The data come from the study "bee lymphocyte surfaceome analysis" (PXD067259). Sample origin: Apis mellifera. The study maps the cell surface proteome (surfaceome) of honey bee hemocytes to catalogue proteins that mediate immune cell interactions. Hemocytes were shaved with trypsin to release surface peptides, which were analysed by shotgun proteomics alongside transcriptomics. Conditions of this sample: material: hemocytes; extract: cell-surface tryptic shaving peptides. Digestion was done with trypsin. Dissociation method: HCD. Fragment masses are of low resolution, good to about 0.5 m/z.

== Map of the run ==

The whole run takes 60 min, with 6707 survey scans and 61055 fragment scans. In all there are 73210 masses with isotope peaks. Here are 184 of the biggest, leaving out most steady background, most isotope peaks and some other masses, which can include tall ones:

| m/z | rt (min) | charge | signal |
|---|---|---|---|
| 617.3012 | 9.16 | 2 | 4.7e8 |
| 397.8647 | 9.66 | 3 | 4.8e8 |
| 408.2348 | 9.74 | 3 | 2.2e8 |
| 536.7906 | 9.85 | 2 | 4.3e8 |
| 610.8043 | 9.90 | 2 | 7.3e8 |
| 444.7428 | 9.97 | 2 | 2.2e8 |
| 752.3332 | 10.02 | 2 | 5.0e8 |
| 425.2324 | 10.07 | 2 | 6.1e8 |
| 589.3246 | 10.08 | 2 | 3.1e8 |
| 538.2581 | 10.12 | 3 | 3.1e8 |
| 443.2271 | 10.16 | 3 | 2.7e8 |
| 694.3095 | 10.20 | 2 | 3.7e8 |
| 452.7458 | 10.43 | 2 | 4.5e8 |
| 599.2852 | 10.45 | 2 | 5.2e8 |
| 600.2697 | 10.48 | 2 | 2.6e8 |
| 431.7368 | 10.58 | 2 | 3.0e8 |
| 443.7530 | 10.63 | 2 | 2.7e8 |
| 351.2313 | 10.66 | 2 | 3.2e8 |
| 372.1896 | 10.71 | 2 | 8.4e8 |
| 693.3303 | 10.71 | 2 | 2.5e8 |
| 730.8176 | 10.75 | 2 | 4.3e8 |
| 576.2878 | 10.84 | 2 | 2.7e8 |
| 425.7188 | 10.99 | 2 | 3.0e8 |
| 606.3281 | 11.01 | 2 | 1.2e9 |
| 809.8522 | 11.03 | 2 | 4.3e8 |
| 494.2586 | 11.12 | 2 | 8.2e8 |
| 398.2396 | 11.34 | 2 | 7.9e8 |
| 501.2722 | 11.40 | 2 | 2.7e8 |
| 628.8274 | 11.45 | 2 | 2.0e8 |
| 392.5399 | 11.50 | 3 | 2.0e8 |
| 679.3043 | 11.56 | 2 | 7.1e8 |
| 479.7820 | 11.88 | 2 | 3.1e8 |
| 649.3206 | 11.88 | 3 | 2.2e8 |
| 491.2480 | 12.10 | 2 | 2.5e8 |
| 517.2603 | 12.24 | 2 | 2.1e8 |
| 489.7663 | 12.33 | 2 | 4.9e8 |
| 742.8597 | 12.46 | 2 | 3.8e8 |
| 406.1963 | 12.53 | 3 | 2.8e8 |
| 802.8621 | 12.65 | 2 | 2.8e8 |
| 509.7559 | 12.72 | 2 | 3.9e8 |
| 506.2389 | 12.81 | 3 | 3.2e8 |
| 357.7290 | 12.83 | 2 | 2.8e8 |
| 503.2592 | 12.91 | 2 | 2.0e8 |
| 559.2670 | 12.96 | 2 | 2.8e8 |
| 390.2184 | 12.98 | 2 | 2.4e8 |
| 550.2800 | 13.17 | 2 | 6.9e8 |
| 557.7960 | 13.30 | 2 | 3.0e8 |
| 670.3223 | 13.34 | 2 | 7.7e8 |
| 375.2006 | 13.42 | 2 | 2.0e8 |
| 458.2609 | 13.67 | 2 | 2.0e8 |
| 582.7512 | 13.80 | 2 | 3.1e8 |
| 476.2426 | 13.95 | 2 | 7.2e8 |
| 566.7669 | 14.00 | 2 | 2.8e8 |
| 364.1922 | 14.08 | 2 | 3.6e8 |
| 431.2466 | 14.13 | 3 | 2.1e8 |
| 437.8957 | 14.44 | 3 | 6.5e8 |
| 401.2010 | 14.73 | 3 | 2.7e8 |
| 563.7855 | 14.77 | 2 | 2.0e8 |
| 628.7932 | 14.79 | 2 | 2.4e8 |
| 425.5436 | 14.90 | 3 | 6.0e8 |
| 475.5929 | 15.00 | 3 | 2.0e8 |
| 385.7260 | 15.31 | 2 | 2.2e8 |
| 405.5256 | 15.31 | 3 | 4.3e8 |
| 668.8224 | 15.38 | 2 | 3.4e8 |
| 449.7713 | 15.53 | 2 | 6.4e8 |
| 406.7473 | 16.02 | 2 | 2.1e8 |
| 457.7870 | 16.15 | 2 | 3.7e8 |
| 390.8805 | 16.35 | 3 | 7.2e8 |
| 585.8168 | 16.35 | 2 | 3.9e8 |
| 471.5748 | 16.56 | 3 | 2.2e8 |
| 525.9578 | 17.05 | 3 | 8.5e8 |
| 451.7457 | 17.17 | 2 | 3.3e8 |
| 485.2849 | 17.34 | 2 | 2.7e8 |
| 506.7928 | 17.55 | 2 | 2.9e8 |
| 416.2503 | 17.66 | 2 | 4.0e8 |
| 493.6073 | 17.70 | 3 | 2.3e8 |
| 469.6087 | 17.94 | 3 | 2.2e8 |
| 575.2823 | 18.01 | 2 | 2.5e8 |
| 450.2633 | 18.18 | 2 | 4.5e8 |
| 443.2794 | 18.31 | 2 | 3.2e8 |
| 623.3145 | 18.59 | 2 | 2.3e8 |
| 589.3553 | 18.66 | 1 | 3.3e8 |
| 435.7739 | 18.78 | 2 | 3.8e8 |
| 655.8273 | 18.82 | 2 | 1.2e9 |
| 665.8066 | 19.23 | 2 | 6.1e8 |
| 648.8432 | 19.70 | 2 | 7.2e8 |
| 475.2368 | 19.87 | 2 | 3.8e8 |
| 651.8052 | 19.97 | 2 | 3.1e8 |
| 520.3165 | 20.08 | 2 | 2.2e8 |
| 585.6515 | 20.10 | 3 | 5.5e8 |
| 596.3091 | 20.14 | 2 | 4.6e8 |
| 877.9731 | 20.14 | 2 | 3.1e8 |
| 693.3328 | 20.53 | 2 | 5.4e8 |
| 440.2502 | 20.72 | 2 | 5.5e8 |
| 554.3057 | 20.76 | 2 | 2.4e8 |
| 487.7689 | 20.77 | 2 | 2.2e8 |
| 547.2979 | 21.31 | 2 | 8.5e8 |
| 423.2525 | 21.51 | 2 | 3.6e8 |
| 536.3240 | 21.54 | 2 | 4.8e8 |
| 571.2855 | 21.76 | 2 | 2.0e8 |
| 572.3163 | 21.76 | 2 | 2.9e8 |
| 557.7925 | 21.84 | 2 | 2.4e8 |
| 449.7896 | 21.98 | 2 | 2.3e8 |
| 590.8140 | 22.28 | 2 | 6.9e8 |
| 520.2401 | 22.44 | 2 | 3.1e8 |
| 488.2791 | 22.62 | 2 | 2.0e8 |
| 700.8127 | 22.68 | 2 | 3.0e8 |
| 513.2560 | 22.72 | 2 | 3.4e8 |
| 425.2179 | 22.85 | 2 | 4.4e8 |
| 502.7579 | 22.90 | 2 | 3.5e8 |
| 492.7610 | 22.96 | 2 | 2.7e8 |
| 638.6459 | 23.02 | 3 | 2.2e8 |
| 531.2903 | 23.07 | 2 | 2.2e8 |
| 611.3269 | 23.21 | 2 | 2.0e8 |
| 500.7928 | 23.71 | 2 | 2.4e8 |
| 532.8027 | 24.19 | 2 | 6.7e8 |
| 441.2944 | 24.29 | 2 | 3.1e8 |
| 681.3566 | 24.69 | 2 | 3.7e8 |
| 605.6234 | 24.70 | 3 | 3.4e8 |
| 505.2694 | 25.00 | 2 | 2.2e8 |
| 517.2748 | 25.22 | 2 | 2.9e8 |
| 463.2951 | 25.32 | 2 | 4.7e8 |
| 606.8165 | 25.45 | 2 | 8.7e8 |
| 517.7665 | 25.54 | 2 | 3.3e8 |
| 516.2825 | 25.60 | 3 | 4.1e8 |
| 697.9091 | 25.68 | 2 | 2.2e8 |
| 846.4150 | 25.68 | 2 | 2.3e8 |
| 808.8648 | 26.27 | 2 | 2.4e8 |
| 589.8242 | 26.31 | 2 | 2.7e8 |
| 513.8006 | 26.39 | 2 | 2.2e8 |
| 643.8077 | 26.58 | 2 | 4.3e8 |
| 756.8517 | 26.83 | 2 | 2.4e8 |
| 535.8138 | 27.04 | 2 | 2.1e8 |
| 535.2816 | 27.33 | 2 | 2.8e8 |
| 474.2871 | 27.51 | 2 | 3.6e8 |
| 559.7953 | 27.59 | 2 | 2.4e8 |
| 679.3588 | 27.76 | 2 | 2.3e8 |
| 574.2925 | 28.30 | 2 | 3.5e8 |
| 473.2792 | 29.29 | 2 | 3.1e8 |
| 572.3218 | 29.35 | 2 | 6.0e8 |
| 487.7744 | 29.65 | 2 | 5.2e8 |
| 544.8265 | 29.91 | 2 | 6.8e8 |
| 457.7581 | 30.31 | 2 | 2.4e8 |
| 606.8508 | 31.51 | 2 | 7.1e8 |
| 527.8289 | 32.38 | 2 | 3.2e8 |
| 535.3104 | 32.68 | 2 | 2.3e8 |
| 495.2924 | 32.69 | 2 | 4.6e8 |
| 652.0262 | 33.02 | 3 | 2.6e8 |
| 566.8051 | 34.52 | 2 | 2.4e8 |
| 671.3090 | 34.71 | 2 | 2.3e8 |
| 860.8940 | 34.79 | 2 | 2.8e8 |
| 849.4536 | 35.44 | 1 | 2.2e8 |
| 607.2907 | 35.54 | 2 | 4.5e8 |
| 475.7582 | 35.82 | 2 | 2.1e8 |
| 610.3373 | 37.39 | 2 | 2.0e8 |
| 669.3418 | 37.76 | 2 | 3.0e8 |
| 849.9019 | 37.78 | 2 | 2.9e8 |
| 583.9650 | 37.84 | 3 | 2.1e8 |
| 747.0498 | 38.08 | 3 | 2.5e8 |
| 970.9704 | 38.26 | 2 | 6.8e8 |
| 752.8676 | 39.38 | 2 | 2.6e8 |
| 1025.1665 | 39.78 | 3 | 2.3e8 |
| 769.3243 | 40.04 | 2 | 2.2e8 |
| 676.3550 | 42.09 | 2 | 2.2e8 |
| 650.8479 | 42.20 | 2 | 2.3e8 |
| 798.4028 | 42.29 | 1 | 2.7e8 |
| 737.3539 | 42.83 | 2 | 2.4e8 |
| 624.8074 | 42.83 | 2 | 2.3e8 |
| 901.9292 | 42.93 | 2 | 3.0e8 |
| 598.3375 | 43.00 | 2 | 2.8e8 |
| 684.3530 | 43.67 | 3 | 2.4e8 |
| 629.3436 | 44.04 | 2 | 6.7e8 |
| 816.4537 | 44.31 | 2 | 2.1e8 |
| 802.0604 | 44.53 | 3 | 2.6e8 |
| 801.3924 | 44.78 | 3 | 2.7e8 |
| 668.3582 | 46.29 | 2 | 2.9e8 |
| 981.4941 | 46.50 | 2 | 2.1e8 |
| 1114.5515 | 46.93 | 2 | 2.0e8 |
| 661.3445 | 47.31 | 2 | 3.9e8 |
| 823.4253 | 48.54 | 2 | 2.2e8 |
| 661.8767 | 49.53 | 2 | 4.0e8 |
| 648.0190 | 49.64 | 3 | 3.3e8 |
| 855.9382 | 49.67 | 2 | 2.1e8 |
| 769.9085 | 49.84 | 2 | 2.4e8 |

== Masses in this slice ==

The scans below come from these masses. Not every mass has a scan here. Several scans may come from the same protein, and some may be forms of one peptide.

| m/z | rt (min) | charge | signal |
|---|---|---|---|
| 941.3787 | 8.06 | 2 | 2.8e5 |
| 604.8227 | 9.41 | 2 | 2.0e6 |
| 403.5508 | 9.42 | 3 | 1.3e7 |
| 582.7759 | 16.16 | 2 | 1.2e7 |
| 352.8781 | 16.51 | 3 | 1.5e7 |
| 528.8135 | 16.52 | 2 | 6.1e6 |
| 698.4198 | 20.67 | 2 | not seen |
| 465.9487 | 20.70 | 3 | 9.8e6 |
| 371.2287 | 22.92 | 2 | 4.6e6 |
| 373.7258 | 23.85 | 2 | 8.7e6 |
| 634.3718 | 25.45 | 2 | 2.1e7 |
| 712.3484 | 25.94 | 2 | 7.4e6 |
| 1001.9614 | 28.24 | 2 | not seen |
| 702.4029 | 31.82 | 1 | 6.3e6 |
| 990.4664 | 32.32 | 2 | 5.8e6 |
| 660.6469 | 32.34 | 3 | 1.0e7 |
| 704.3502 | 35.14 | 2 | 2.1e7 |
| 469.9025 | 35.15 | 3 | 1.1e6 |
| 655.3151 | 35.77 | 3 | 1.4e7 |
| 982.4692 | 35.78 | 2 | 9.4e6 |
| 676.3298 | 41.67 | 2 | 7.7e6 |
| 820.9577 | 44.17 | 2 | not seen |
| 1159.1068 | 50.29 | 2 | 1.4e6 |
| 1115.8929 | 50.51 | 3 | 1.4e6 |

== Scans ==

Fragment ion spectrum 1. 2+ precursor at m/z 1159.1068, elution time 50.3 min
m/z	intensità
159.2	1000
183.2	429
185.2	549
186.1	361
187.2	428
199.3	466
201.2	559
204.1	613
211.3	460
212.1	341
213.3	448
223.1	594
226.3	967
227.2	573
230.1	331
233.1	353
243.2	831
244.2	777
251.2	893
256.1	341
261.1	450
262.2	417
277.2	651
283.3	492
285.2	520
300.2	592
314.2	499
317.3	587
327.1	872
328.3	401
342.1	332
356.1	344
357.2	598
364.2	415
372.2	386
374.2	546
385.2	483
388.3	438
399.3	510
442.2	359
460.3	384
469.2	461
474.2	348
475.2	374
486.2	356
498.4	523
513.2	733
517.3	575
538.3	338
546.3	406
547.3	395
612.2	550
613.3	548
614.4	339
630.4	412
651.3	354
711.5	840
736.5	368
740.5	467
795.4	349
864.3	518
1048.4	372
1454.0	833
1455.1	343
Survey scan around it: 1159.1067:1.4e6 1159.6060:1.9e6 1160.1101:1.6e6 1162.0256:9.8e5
Rank 1: SYIEGWQPTQADVVILEALGK (prob. 0.90)
From: Elongation factor 1-beta' (552649, A0A7M7R9H2)
Peak identities:
- y2, 204.1
- y3, 317.3
- y4, 388.3
- y5, 517.3
- y6, 630.4
- y14, 1454.0
- b2, 251.2
- b3, 364.2
- b6, 736.5
- b7, 864.3
- b2-H2O, 233.1
- a2, 223.1
- W immonium, 159.2
- y14 iso1, 1455.1

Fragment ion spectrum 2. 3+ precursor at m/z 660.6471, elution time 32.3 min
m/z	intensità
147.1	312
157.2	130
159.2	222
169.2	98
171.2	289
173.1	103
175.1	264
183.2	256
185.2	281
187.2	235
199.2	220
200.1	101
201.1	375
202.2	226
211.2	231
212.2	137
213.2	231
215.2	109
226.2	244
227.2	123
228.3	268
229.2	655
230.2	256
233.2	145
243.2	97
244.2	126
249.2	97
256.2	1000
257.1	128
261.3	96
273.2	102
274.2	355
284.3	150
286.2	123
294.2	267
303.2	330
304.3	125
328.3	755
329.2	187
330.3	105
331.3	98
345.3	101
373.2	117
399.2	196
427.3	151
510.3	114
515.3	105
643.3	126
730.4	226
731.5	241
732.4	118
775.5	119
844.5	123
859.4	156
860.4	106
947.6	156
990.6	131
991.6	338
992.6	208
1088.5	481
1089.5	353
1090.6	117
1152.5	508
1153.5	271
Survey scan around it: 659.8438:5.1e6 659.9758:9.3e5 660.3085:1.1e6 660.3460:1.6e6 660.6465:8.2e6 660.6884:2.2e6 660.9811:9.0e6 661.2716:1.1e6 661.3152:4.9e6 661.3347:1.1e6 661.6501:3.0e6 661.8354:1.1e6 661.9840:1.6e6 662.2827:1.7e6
Rank 1: SSVVLDVKPWDDETDM(ox)K (prob. 0.90)
From: Elongation factor 1-beta' (552649, A0A7M7R9H2)
Peak identities:
- y1, 147.1
- y2, 294.2
- y4, 510.3
- y9, 1152.5
- b2, 175.1
- b3, 274.2
- b4, 373.2
- b2-H2O, 157.2
- a4, 345.3
- W immonium, 159.2
- y9 iso1, 1153.5

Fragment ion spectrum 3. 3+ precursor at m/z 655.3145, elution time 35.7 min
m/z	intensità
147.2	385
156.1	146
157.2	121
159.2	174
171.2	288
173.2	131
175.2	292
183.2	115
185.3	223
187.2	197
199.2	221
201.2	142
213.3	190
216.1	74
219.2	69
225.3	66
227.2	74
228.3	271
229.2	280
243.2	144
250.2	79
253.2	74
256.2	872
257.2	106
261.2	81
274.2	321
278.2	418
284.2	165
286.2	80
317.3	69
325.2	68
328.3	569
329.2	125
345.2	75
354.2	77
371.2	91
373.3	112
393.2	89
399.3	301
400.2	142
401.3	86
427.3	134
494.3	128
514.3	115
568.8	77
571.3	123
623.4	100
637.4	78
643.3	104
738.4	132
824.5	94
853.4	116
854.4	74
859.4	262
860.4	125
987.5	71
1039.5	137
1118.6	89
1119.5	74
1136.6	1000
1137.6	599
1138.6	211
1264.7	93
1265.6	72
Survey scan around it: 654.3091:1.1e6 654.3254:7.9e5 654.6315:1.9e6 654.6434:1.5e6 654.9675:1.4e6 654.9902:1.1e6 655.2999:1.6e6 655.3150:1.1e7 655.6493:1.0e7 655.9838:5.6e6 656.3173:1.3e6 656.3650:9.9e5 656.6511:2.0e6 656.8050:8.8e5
Compared with scan 2, the neutral mass is about 16.00 Da lighter. The peaks in common include scan 2's b2, b3, b4 and y1. Moved by the same mass: scan 2's y2 to 278.2, y4 to 494.3, y9 to 1136.6.
Rank 1: SSVVLDVKPWDDETDMK (prob. 0.99)
From: Elongation factor 1-beta' (552649, A0A7M7R9H2)
Peak identities:
- y1, 147.2
- y2, 278.2
- y3, 393.2
- y4, 494.3
- y5, 623.4
- y6, 738.4
- y7, 853.4
- y7^2, 427.3
- y8, 1039.5
- y9, 1136.6
- y9^2, 568.8
- y10, 1264.7
- b2, 175.2
- b3, 274.2
- b4, 373.3
- b4^2, 187.2
- y2-NH3, 261.2
- b3-H2O, 256.2
- W immonium, 159.2
- y7 iso1, 854.4
- y9 iso1, 1137.6
- y10 iso1, 1265.6

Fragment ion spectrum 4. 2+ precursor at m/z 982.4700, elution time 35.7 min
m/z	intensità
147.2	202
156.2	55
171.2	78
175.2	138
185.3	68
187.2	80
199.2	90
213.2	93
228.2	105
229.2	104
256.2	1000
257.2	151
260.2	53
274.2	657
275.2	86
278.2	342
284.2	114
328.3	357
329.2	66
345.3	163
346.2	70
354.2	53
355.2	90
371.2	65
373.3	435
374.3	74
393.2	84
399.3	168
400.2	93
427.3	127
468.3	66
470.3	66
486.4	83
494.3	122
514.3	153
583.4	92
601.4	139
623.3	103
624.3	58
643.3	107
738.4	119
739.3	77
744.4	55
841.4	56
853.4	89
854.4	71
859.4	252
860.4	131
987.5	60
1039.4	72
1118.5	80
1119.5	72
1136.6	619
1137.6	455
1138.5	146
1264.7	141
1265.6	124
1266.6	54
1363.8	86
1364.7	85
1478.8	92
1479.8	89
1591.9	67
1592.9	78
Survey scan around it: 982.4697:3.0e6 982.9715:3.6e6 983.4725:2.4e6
Same neutral mass as scan 3, in a different charge state and at about the same time. Recurring here: that scan's y3, y4, y5, y6, y7, y8, y9 and y10.
Rank 1: SSVVLDVKPWDDETDMK (prob. 0.99)
From: Elongation factor 1-beta' (552649, A0A7M7R9H2)
Peak identities:
- y1, 147.2
- y2, 278.2
- y3, 393.2
- y4, 494.3
- y5, 623.3
- y6, 738.4
- y7, 853.4
- y8, 1039.4
- y9, 1136.6
- y10, 1264.7
- y11, 1363.8
- y12, 1478.8
- y13, 1591.9
- b2, 175.2
- b3, 274.2
- b4, 373.3
- b5, 486.4
- b6, 601.4
- y2-H2O, 260.2
- y9-H2O, 1118.5
- b3-H2O, 256.2
- b4-H2O, 355.2
- b5-H2O, 468.3
- b6-H2O, 583.4
- a4, 345.3
- b4 iso1, 374.3
- y9 iso1, 1137.6
- y10 iso1, 1265.6
- y11 iso1, 1364.7
- y12 iso1, 1479.8
- y13 iso1, 1592.9

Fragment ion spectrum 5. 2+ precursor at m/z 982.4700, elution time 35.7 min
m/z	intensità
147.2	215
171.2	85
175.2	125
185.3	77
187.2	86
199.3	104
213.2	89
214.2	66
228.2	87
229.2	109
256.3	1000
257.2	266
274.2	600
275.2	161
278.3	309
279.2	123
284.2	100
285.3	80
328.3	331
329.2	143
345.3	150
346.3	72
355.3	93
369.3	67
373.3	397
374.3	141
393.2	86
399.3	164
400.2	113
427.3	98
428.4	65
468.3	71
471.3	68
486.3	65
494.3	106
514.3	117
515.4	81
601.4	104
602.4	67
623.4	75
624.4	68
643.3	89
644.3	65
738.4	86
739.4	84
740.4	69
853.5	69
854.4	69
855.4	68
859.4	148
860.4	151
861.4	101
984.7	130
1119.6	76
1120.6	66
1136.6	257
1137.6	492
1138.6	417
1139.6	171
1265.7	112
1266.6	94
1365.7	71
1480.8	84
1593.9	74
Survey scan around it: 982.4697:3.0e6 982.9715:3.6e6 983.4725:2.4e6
The same precursor as scan 4 and at about the same time. Recurring here: scan 4's b6, y2, y3, y4, y5, y6, y7 and y9.
Rank 1: SSVVLDVKPWDDETDMK (prob. 0.99)
From: Elongation factor 1-beta' (552649, A0A7M7R9H2)
Peak identities:
- y2, 278.3
- y3, 393.2
- y4, 494.3
- y5, 623.4
- y6, 738.4
- y7, 853.5
- y9, 1136.6
- b2, 175.2
- b3, 274.2
- b4, 373.3
- b5, 486.3
- b6, 601.4
- y9-NH3, 1119.6
- b3-H2O, 256.3
- b4-H2O, 355.3
- b5-H2O, 468.3
- a4, 345.3
- y1 or a2, 147.2
- b4 iso1, 374.3
- y9-NH3 iso1, 1120.6

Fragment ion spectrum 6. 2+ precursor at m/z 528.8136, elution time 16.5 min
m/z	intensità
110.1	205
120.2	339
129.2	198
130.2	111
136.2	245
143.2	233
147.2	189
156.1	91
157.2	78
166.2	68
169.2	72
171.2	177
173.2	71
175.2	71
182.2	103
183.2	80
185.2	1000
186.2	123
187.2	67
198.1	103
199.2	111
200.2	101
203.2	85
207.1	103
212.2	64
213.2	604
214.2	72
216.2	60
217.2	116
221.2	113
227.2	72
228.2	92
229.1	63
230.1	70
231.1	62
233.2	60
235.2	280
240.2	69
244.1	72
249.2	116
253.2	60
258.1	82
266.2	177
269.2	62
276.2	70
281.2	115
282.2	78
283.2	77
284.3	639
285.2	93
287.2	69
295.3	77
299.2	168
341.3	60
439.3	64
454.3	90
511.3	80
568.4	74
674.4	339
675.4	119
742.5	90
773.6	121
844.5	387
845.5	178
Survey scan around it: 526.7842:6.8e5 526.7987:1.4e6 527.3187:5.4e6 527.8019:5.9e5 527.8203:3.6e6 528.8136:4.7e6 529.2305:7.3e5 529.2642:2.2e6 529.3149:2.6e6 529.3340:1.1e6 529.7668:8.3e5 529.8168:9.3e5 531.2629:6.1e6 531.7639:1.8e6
Rank 1: LVAVGYGIHK (prob. 0.99)
From: Elongation factor 1-beta' (552649, A0A7M7R9H2)
Peak identities:
- y1, 147.2
- y4, 454.3
- y6, 674.4
- y8, 844.5
- b2, 213.2
- y1-H2O, 129.2
- a2, 185.2
- b3-H2O or y2-H2O, 266.2
- y2 or b3, 284.3
- b8 or y7, 773.6
- H immonium, 110.1
- Y immonium, 136.2
- y6 iso1, 675.4
- y8 iso1, 845.5

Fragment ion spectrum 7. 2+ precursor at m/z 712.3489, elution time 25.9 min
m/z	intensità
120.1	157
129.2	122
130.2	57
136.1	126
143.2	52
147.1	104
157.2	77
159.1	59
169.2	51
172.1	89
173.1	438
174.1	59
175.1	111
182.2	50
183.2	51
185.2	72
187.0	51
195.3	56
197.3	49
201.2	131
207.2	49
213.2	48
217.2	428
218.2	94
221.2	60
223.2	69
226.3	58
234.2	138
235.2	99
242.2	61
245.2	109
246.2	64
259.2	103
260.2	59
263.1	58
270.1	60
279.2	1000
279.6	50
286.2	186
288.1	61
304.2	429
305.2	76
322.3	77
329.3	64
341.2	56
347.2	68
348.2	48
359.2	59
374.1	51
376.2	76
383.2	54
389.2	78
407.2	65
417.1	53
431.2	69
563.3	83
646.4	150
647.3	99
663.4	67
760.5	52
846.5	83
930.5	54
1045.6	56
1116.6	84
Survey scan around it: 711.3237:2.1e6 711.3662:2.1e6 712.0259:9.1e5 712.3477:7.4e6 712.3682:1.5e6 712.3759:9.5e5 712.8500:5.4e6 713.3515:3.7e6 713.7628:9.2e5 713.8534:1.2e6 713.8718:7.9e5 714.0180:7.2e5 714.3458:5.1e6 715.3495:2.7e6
Rank 1: SIQM(ox)DGLTWAASK (prob. 0.99)
From: Elongation factor 1-beta' (552649, A0A7M7R9H2)
Peak identities:
- y1, 147.1
- y2, 234.2
- y4, 376.2
- y6, 663.4
- b2, 201.2
- b3, 329.3
- y1-H2O, 129.2
- y2-NH3, 217.2
- y3-NH3, 288.1
- y4-NH3, 359.2
- y6-NH3, 646.4
- y9-H2O, 930.5
- b2-H2O, 183.2
- a2, 173.1
- a5, 563.3
- W immonium, 159.1

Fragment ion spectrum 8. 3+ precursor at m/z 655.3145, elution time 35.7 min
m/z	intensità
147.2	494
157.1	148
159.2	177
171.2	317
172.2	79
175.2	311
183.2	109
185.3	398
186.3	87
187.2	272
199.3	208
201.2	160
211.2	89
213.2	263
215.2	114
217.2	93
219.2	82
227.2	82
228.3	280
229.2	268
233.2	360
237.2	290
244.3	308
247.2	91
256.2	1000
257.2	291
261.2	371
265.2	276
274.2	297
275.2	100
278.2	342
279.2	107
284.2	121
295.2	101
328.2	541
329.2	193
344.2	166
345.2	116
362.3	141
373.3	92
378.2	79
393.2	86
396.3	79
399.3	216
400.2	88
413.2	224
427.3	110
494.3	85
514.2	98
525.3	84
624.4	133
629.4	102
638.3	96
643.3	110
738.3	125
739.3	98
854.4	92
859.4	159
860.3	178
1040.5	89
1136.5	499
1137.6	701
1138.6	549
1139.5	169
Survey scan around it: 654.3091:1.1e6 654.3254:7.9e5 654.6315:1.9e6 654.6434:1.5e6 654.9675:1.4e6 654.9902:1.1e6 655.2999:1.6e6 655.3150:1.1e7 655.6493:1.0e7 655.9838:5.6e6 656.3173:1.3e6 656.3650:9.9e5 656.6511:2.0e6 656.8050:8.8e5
The same precursor as scan 3 and at about the same time. The peaks in common include scan 3's b4, y1, y2, y3, y4, y6, y7^2 and y9.
Rank 1: SSVVLDVKPWDDETDMK (prob. 0.99)
From: Elongation factor 1-beta' (552649, A0A7M7R9H2)
Peak identities:
- y1, 147.2
- y2, 278.2
- y3, 393.2
- y4, 494.3
- y6, 738.3
- y7^2, 427.3
- y9, 1136.5
- b2, 175.2
- b3, 274.2
- b4, 373.3
- y2-NH3, 261.2
- b2-H2O, 157.1
- b3-H2O, 256.2
- W immonium, 159.2

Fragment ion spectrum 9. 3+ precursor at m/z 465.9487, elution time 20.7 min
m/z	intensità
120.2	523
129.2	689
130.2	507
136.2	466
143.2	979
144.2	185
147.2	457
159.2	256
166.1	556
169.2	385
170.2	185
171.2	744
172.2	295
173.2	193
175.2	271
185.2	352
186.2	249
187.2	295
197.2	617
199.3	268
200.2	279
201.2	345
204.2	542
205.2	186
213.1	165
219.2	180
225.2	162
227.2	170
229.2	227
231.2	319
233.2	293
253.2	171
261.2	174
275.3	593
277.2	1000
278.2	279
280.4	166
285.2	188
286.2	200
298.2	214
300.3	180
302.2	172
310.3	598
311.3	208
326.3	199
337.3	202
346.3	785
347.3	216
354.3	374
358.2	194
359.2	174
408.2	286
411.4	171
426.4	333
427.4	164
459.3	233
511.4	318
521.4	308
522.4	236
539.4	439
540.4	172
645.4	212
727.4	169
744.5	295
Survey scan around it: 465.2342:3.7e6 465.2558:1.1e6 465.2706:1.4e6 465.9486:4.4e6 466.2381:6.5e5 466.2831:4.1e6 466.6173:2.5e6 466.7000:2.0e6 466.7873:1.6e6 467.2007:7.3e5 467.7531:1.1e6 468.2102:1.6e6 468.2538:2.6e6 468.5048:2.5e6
Rank 1: KTPVILGNNIAAGK (prob. 0.99)
From: Elongation factor 1-beta' (552649, A0A7M7R9H2)
Peak identities:
- y1, 147.2
- y2, 204.2
- y3, 275.3
- y4, 346.3
- y5, 459.3
- y8, 744.5
- b4, 426.4
- b5, 539.4
- y1-H2O, 129.2
- b2-NH3, 213.1
- b5 iso1, 540.4

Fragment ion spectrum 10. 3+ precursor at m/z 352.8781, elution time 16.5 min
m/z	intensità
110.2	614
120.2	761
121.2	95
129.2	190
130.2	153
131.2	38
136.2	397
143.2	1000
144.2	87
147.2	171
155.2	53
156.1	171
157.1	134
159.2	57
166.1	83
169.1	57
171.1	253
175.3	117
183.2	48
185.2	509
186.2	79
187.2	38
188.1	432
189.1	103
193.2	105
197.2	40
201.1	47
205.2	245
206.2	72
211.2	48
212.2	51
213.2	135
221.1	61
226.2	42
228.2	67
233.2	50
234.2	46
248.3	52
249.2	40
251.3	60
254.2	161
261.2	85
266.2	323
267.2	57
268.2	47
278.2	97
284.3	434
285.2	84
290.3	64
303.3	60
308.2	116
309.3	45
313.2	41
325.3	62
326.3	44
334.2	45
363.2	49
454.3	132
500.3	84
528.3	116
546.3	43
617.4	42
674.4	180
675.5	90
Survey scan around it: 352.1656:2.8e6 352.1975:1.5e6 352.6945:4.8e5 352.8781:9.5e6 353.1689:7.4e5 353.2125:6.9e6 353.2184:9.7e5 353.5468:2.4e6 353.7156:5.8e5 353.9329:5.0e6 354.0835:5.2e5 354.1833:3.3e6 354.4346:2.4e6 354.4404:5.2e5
Same neutral mass as scan 6, in a different charge state and at about the same time. Shared peaks include scan 6's b2, y1, y4 and y6.
Rank 1: LVAVGYGIHK (prob. 0.99)
From: Elongation factor 1-beta' (552649, A0A7M7R9H2)
Peak identities:
- y1, 147.2
- y4, 454.3
- y5, 617.4
- y6, 674.4
- b2, 213.2
- y1-H2O, 129.2
- a2, 185.2
- y2-H2O or b3-H2O, 266.2
- b3 or y2, 284.3
- H immonium, 110.2
- Y immonium, 136.2
- y6 iso1, 675.5

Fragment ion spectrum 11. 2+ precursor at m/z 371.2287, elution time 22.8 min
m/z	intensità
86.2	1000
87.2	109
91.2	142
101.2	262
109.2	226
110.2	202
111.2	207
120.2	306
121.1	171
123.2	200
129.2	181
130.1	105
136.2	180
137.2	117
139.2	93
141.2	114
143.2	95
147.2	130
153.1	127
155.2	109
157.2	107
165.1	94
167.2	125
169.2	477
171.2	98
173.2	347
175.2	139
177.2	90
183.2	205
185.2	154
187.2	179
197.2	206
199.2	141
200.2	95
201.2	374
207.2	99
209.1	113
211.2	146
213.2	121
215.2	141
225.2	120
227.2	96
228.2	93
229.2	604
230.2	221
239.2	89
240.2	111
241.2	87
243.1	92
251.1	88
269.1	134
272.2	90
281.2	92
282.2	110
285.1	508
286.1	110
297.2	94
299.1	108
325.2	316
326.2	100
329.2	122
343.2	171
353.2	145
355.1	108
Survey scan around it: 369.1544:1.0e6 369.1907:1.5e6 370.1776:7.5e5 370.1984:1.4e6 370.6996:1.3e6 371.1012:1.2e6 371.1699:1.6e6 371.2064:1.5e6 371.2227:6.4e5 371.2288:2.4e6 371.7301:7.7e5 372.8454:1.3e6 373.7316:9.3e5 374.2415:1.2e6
Rank 1: no confident match

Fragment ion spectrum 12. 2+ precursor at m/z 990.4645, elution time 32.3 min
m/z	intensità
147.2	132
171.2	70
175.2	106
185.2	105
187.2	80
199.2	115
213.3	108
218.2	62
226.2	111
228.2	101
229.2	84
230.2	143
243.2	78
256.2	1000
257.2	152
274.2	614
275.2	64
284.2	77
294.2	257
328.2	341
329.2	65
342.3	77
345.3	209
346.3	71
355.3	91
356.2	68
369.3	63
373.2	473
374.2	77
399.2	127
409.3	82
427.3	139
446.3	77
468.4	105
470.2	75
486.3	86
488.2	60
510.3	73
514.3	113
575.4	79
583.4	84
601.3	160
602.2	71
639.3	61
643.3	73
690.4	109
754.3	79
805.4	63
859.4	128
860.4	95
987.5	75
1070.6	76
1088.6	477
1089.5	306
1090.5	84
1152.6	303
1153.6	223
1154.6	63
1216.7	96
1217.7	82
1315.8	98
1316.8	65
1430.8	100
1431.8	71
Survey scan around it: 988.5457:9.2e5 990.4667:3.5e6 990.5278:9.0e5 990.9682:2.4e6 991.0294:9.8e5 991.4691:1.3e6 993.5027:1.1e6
Same neutral mass as scan 2, at another charge and at about the same time. Recurring here: scan 2's b2, b3, b4, y2, y4 and y9.
Rank 1: SSVVLDVKPWDDETDM(ox)K (prob. 0.99)
From: Elongation factor 1-beta' (552649, A0A7M7R9H2)
Peak identities:
- y2, 294.2
- y3, 409.3
- y4, 510.3
- y5, 639.3
- y6, 754.3
- y9, 1152.6
- y11^2, 690.4
- b2, 175.2
- b3, 274.2
- b4, 373.2
- b5, 486.3
- b6, 601.3
- b3-H2O, 256.2
- b4-H2O, 355.3
- b5-H2O, 468.4
- b6-H2O, 583.4
- a4, 345.3
- y1 or a2, 147.2
- b4 iso1, 374.2
- b6 iso1, 602.2
- y9 iso1, 1153.6

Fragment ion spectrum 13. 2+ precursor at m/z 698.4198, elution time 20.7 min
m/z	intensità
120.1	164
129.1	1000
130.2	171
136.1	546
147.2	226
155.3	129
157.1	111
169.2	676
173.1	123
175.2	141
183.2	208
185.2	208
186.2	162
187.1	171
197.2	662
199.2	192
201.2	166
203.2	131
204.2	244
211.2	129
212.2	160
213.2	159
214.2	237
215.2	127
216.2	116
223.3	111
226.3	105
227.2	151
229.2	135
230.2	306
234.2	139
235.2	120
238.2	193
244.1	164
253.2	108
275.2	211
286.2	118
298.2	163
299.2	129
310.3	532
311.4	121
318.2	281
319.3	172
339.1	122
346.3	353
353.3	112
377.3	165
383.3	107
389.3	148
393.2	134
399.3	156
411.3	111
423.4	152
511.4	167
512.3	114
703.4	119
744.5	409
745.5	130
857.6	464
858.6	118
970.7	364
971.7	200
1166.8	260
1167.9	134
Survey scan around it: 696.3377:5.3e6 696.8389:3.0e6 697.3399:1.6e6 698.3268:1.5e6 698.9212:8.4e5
The same neutral mass as scan 9, at another charge and at about the same time. The peaks in common include scan 9's y1, y2, y3, y4 and y8.
Rank 1: KTPVILGNNIAAGK (prob. 0.99)
From: Elongation factor 1-beta' (552649, A0A7M7R9H2)
Peak identities:
- y1, 147.2
- y2, 204.2
- y3, 275.2
- y4, 346.3
- y8, 744.5
- y9, 857.6
- y10, 970.7
- y12, 1166.8
- b2, 230.2
- y1-H2O, 129.1
- y2-NH3, 187.1
- b2-H2O, 212.2
- b3-NH3, 310.3
- a5, 511.4
- y8 iso1, 745.5
- y9 iso1, 858.6
- y10 iso1, 971.7
- y12 iso1, 1167.9

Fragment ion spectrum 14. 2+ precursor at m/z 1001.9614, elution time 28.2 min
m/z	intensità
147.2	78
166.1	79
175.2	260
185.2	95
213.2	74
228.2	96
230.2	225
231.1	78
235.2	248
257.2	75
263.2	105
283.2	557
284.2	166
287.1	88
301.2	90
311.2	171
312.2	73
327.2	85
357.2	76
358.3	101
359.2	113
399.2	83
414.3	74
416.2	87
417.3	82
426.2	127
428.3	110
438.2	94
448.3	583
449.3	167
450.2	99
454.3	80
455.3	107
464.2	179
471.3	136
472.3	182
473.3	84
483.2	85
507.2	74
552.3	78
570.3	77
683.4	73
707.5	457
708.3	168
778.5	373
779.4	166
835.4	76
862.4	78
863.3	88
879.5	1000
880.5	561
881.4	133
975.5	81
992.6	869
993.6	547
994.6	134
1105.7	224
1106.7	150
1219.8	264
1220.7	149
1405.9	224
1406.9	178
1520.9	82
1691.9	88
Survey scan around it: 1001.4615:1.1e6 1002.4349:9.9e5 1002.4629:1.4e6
Rank 1: FYGNDGENIITAGSDSSVR at M+1 (prob. 0.98)
From: WD repeat-containing protein 36 (411026, A0A7M7TF60)
Peak identities:
- y1, 175.2
- y4, 448.3
- y7, 707.5
- y8, 778.5
- y9, 879.5
- y11, 1105.7
- y12, 1219.8
- y14, 1405.9
- y15, 1520.9
- y17, 1691.9
- b2, 311.2
- y2-NH3, 257.2
- y9-NH3, 862.4
- y10-NH3, 975.5
- b4-H2O, 464.2
- a2, 283.2
- a4, 454.3
- y4 iso1, 449.3
- y7 iso1, 708.3
- y8 iso1, 779.4
- y9 iso1, 880.5
- y11 iso1, 1106.7
- y12 iso1, 1220.7
- y14 iso1, 1406.9

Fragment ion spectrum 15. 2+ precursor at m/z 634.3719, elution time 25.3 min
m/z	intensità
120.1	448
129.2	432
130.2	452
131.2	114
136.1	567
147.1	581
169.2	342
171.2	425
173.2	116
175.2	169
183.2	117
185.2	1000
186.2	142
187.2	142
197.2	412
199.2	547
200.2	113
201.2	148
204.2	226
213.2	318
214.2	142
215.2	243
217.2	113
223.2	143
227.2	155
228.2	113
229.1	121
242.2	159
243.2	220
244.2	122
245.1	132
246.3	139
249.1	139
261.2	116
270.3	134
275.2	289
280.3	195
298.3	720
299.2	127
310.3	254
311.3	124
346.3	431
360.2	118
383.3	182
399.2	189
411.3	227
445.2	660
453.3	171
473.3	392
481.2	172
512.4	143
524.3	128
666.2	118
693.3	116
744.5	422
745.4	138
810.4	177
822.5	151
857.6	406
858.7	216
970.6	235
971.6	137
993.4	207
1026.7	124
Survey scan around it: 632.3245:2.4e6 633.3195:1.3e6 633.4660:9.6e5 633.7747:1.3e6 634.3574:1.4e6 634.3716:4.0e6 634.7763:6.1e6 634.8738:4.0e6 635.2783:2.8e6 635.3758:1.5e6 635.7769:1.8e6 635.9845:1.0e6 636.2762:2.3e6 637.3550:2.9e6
Compared with scan 9, the neutral mass is about 128.10 Da lighter. Recurring here: that scan's y1, y2, y3, y4 and y8. Moved by the same mass: that scan's b4 to 298.3 (b3 here), b5 to 411.3 (b4 here).
Rank 1: TPVILGNNIAAGK (prob. 0.99)
From: Elongation factor 1-beta' (552649, A0A7M7R9H2)
Peak identities:
- y1, 147.1
- y2, 204.2
- y3, 275.2
- y4, 346.3
- y8, 744.5
- y9, 857.6
- y10, 970.6
- b2, 199.2
- b3, 298.3
- b4, 411.3
- b5, 524.3
- y1-H2O, 129.2
- y1-NH3, 130.2
- y2-NH3, 187.2
- b3-H2O, 280.3
- a2, 171.2
- a3, 270.3
- a4, 383.3
- y8 iso1, 745.4
- y9 iso1, 858.7
- y10 iso1, 971.6

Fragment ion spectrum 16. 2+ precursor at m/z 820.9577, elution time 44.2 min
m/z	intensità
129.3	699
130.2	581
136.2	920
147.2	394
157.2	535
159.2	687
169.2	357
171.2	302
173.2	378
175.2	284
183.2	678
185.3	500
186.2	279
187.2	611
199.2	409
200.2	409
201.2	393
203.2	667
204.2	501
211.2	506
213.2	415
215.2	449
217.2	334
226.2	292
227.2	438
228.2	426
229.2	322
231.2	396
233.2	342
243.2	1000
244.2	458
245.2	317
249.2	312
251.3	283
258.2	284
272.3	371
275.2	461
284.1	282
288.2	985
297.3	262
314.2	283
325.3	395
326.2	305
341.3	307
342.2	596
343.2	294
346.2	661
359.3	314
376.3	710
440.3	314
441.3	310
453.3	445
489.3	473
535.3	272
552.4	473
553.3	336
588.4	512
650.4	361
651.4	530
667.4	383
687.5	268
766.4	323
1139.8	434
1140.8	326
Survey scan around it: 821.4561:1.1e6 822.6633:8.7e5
Rank 1: GVMVDPLNQVVITAGK (prob. 0.99)
From: WD repeat-containing protein 36 (411026, A0A7M7TF60)
Peak identities:
- y1, 147.2
- y2, 204.2
- y3, 275.2
- y4, 376.3
- y5, 489.3
- y6, 588.4
- y7, 687.5
- y11, 1139.8
- b2, 157.2
- b3, 288.2
- y3-NH3, 258.2
- y11 iso1, 1140.8

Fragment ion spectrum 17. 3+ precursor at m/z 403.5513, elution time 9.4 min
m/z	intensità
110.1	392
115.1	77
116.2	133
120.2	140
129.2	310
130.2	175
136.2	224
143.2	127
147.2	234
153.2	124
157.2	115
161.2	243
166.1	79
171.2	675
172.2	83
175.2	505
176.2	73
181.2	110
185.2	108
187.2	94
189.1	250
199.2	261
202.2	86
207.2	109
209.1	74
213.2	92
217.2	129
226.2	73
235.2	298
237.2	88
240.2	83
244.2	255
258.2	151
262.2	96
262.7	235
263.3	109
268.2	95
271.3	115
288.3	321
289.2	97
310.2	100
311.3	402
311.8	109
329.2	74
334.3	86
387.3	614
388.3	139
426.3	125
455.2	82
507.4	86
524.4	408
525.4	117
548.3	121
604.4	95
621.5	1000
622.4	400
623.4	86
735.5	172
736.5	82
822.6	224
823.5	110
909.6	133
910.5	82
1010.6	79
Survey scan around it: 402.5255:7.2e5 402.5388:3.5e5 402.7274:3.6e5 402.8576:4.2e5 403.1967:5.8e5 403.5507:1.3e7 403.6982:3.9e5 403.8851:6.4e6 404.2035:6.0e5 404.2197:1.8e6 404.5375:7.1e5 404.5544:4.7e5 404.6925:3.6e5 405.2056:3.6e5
Rank 1: TPTSSNPHVLR (prob. 0.99)
From: Elongation factor 1-beta' (552649, A0A7M7R9H2)
Peak identities:
- y1, 175.2
- y2, 288.3
- y3, 387.3
- y4, 524.4
- y4^2, 262.7
- y5, 621.5
- y5^2, 311.3
- y6, 735.5
- y7, 822.6
- y8, 909.6
- y8^2, 455.2
- y9, 1010.6
- b2, 199.2
- y1-H2O, 157.2
- y2-NH3, 271.3
- y4-NH3, 507.4
- y5-NH3, 604.4
- b2-H2O, 181.2
- b7-H2O^2, 334.3
- a2, 171.2
- H immonium, 110.1
- y3 iso1, 388.3
- y4 iso1, 525.4
- y5 iso1, 622.4
- y6 iso1, 736.5
- y7 iso1, 823.5
- y8 iso1, 910.5

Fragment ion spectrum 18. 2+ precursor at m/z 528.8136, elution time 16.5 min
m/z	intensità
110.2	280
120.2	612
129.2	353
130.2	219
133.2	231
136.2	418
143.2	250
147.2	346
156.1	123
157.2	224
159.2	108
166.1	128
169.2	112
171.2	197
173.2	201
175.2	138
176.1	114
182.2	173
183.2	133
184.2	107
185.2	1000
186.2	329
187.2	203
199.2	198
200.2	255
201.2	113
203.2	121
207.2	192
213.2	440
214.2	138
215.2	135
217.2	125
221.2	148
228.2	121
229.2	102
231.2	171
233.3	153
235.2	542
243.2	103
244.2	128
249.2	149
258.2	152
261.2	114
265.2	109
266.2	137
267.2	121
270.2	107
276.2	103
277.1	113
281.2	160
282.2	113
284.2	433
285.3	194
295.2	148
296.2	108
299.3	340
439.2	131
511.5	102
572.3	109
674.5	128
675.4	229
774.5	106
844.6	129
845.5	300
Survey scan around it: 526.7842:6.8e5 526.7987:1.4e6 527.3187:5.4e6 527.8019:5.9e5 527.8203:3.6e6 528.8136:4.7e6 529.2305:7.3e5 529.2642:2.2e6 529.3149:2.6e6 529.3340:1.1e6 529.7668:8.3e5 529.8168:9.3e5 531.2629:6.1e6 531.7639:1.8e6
Same precursor as scan 6 and at about the same time. Shared peaks include scan 6's b2, y1, y6 and y8.
Rank 1: LVAVGYGIHK (prob. 0.90)
From: Elongation factor 1-beta' (552649, A0A7M7R9H2)
Peak identities:
- y1, 147.2
- y6, 674.5
- y8, 844.6
- b2, 213.2
- y1-H2O, 129.2
- a2, 185.2
- b3-H2O or y2-H2O, 266.2
- y2 or b3, 284.2
- H immonium, 110.2
- Y immonium, 136.2

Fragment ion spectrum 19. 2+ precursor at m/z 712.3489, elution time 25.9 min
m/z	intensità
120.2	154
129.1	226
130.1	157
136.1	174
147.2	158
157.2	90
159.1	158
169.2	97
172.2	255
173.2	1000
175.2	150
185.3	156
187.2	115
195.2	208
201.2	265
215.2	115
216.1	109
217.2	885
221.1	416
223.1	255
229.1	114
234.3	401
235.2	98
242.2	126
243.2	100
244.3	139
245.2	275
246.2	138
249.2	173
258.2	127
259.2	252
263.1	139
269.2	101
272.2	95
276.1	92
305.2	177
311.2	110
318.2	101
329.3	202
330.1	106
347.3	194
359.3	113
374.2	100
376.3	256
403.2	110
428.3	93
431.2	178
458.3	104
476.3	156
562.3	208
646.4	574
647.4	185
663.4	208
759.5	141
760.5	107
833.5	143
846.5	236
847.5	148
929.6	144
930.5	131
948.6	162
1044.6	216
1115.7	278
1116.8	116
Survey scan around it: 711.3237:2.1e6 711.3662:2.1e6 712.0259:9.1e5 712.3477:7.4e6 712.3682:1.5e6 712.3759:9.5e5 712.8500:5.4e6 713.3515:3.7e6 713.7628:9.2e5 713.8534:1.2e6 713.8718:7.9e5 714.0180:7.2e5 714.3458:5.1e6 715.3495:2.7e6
Same precursor as scan 7 and at about the same time. Shared peaks include that scan's b2, b3, y1, y2, y4 and y6.
Rank 1: SIQM(ox)DGLTWAASK (prob. 0.99)
From: Elongation factor 1-beta' (552649, A0A7M7R9H2)
Peak identities:
- y1, 147.2
- y2, 234.3
- y3, 305.2
- y4, 376.3
- y5, 562.3
- y6, 663.4
- y8, 833.5
- y9, 948.6
- b2, 201.2
- b3, 329.3
- b4, 476.3
- y1-H2O, 129.1
- y2-NH3, 217.2
- y6-NH3, 646.4
- y7-NH3, 759.5
- b3-H2O, 311.2
- b4-H2O, 458.3
- a2, 173.2
- W immonium, 159.1
- y6-NH3 iso1, 647.4

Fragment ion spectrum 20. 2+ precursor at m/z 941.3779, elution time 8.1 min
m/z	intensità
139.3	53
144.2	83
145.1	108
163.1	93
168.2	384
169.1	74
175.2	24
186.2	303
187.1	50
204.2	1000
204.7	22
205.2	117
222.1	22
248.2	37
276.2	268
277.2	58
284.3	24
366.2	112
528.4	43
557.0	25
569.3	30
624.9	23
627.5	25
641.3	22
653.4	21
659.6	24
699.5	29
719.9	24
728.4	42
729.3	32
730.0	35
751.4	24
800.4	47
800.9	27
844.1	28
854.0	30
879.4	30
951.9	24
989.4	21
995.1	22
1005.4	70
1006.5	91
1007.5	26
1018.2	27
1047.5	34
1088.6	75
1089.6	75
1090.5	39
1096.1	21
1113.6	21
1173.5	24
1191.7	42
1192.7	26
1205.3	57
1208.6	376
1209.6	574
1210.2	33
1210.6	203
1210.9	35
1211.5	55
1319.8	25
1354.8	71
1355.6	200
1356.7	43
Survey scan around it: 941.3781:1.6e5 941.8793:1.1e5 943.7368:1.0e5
Rank 1: unknown

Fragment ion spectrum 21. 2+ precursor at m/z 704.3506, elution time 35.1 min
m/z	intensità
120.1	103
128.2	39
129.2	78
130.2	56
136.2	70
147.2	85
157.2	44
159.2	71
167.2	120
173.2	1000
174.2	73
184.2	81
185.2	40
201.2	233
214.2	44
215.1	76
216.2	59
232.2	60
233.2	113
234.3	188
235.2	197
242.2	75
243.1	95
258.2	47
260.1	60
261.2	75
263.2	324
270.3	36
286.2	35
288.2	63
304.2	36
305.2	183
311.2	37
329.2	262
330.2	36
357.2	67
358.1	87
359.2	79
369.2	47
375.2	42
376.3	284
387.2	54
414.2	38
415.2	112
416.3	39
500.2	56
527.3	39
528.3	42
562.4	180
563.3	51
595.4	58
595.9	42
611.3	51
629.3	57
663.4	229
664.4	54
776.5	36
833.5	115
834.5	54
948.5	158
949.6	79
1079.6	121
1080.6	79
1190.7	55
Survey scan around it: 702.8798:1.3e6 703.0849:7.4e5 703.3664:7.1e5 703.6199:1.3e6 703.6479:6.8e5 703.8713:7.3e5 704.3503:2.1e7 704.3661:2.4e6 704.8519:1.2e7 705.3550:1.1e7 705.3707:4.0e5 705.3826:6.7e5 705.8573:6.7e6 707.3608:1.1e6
Compared with scan 7, this peptide measures about 16.00 Da lighter. Shared peaks include scan 7's b2, b3, y1, y2, y4 and y6.
Rank 1: SIQMDGLTWAASK (prob. 0.99)
From: Elongation factor 1-beta' (552649, A0A7M7R9H2)
Peak identities:
- y1, 147.2
- y2, 234.3
- y3, 305.2
- y4, 376.3
- y5, 562.4
- y6, 663.4
- y7, 776.5
- y8, 833.5
- y9, 948.5
- y10, 1079.6
- b2, 201.2
- b3, 329.2
- y1-H2O, 129.2
- y3-NH3, 288.2
- y11-NH3, 1190.7
- b2-NH3, 184.2
- b3-H2O, 311.2
- a2, 173.2
- W immonium, 159.2
- y5 iso1, 563.3
- y6 iso1, 664.4
- y8 iso1, 834.5
- y9 iso1, 949.6
- y10 iso1, 1080.6

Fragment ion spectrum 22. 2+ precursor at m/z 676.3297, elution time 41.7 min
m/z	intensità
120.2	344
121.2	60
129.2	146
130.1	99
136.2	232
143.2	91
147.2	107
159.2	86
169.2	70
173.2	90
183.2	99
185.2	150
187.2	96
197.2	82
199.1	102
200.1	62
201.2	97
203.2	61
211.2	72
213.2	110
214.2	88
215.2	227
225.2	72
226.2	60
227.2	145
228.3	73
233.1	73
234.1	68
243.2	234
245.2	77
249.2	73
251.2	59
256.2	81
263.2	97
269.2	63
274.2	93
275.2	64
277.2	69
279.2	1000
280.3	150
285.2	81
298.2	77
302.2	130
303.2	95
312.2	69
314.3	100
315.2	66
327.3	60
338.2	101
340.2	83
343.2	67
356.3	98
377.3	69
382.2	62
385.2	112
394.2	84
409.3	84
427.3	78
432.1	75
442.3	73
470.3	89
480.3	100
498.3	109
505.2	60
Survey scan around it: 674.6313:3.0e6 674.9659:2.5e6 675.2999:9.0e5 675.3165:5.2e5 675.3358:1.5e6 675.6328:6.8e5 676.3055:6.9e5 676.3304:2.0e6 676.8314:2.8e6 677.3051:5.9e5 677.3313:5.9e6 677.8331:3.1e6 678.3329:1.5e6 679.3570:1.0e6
Rank 1: ELLAAAAGNFDPY (prob. 0.99)
From: Cytochrome c oxidase subunit 5B, mitochondrial (552610, A0A7M7R8Y5)
Peak identities:
- y2, 279.2
- y3, 394.2
- b2, 243.2
- b3, 356.3
- b4, 427.3
- b5, 498.3
- b2-H2O, 225.2
- b3-H2O, 338.2
- b4-H2O, 409.3
- b5-H2O, 480.3
- a2, 215.2
- a5, 470.3
- F immonium, 120.2
- Y immonium, 136.2

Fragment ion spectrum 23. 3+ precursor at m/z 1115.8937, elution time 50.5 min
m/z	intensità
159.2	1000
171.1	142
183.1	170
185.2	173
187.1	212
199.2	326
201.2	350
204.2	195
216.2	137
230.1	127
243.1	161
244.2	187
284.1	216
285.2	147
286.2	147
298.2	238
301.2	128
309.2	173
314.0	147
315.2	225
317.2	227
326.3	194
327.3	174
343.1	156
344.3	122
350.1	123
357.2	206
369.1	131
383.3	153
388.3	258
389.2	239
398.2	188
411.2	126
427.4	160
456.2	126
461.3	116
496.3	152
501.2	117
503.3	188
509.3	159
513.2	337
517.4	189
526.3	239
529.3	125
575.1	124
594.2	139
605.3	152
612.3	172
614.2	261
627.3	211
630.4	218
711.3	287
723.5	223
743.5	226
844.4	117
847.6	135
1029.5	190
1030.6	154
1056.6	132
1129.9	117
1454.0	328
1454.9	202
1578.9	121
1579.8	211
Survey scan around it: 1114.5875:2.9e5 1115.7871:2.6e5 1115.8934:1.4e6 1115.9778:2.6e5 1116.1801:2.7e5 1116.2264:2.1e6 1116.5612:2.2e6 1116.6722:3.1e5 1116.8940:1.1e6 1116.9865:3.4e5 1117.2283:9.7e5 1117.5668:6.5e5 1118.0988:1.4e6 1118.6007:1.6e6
Compared with scan 1, this peptide measures about 1028.46 Da heavier. Shared peaks include scan 1's y2, y3, y4, y5, y6 and y14.
Rank 1: DLNSYLADHSYIEGWQPTQADVVILEALGK (prob. 0.90)
From: Elongation factor 1-beta' (552649, A0A7M7R9H2)
Peak identities:
- y2, 204.2
- y3, 317.2
- y4, 388.3
- y5, 517.4
- y6, 630.4
- y7, 743.5
- y10, 1056.6
- y14, 1454.0
- b3, 343.1
- b9, 1029.5
- b14, 1578.9
- y2-NH3, 187.1
- b3-NH3, 326.3
- a2, 201.2
- a3, 315.2
- W immonium, 159.2
- b9 iso1, 1030.6
- y14 iso1, 1454.9

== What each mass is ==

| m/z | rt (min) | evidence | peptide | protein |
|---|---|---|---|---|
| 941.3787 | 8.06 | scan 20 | unknown | - |
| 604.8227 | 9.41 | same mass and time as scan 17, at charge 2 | TPTSSNPHVLR | Elongation factor 1-beta' (A0A7M7R9H2) |
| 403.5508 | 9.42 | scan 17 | TPTSSNPHVLR | Elongation factor 1-beta' (A0A7M7R9H2) |
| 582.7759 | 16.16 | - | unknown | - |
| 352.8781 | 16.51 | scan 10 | LVAVGYGIHK | Elongation factor 1-beta' (A0A7M7R9H2) |
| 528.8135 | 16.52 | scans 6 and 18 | LVAVGYGIHK | Elongation factor 1-beta' (A0A7M7R9H2) |
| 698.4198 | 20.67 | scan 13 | KTPVILGNNIAAGK | Elongation factor 1-beta' (A0A7M7R9H2) |
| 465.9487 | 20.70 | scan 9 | KTPVILGNNIAAGK | Elongation factor 1-beta' (A0A7M7R9H2) |
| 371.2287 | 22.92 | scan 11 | unknown | - |
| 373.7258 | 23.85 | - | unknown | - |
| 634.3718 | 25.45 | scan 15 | TPVILGNNIAAGK | Elongation factor 1-beta' (A0A7M7R9H2) |
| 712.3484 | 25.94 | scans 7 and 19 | SIQM(ox)DGLTWAASK | Elongation factor 1-beta' (A0A7M7R9H2) |
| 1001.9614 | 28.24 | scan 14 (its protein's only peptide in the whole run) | FYGNDGENIITAGSDSSVR at M+1 | WD repeat-containing protein 36 (A0A7M7TF60) (rests on one peptide) |
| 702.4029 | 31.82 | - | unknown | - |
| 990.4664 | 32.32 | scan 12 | SSVVLDVKPWDDETDM(ox)K | Elongation factor 1-beta' (A0A7M7R9H2) |
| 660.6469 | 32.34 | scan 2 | SSVVLDVKPWDDETDM(ox)K | Elongation factor 1-beta' (A0A7M7R9H2) |
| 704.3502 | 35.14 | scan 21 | SIQMDGLTWAASK | Elongation factor 1-beta' (A0A7M7R9H2) |
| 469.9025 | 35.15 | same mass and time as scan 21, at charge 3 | SIQMDGLTWAASK | Elongation factor 1-beta' (A0A7M7R9H2) |
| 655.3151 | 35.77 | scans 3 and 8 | SSVVLDVKPWDDETDMK | Elongation factor 1-beta' (A0A7M7R9H2) |
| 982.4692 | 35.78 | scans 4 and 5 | SSVVLDVKPWDDETDMK | Elongation factor 1-beta' (A0A7M7R9H2) |
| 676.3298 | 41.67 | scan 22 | ELLAAAAGNFDPY | Cytochrome c oxidase subunit 5B, mitochondrial (A0A7M7R8Y5) |
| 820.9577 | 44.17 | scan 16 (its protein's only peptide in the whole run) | GVMVDPLNQVVITAGK | WD repeat-containing protein 36 (A0A7M7TF60) (rests on one peptide) |
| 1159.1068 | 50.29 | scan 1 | SYIEGWQPTQADVVILEALGK | Elongation factor 1-beta' (A0A7M7R9H2) |
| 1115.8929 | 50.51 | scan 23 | DLNSYLADHSYIEGWQPTQADVVILEALGK | Elongation factor 1-beta' (A0A7M7R9H2) |

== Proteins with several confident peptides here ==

- Scans 1, 2, 3, 4, 5, 6, 7, 8, 9, 10, 12, 13, 15, 17, 18, 19, 21 and 23: 8 peptides of Elongation factor 1-beta' (552649, A0A7M7R9H2). These scans cover residues 14-54, 72-85, 132-148 and 156-178 of its 217 residues.
- Scans 14 and 16: 2 peptides of WD repeat-containing protein 36 (411026, A0A7M7TF60). These scans cover residues 324-342 and 483-498 of its 887 residues.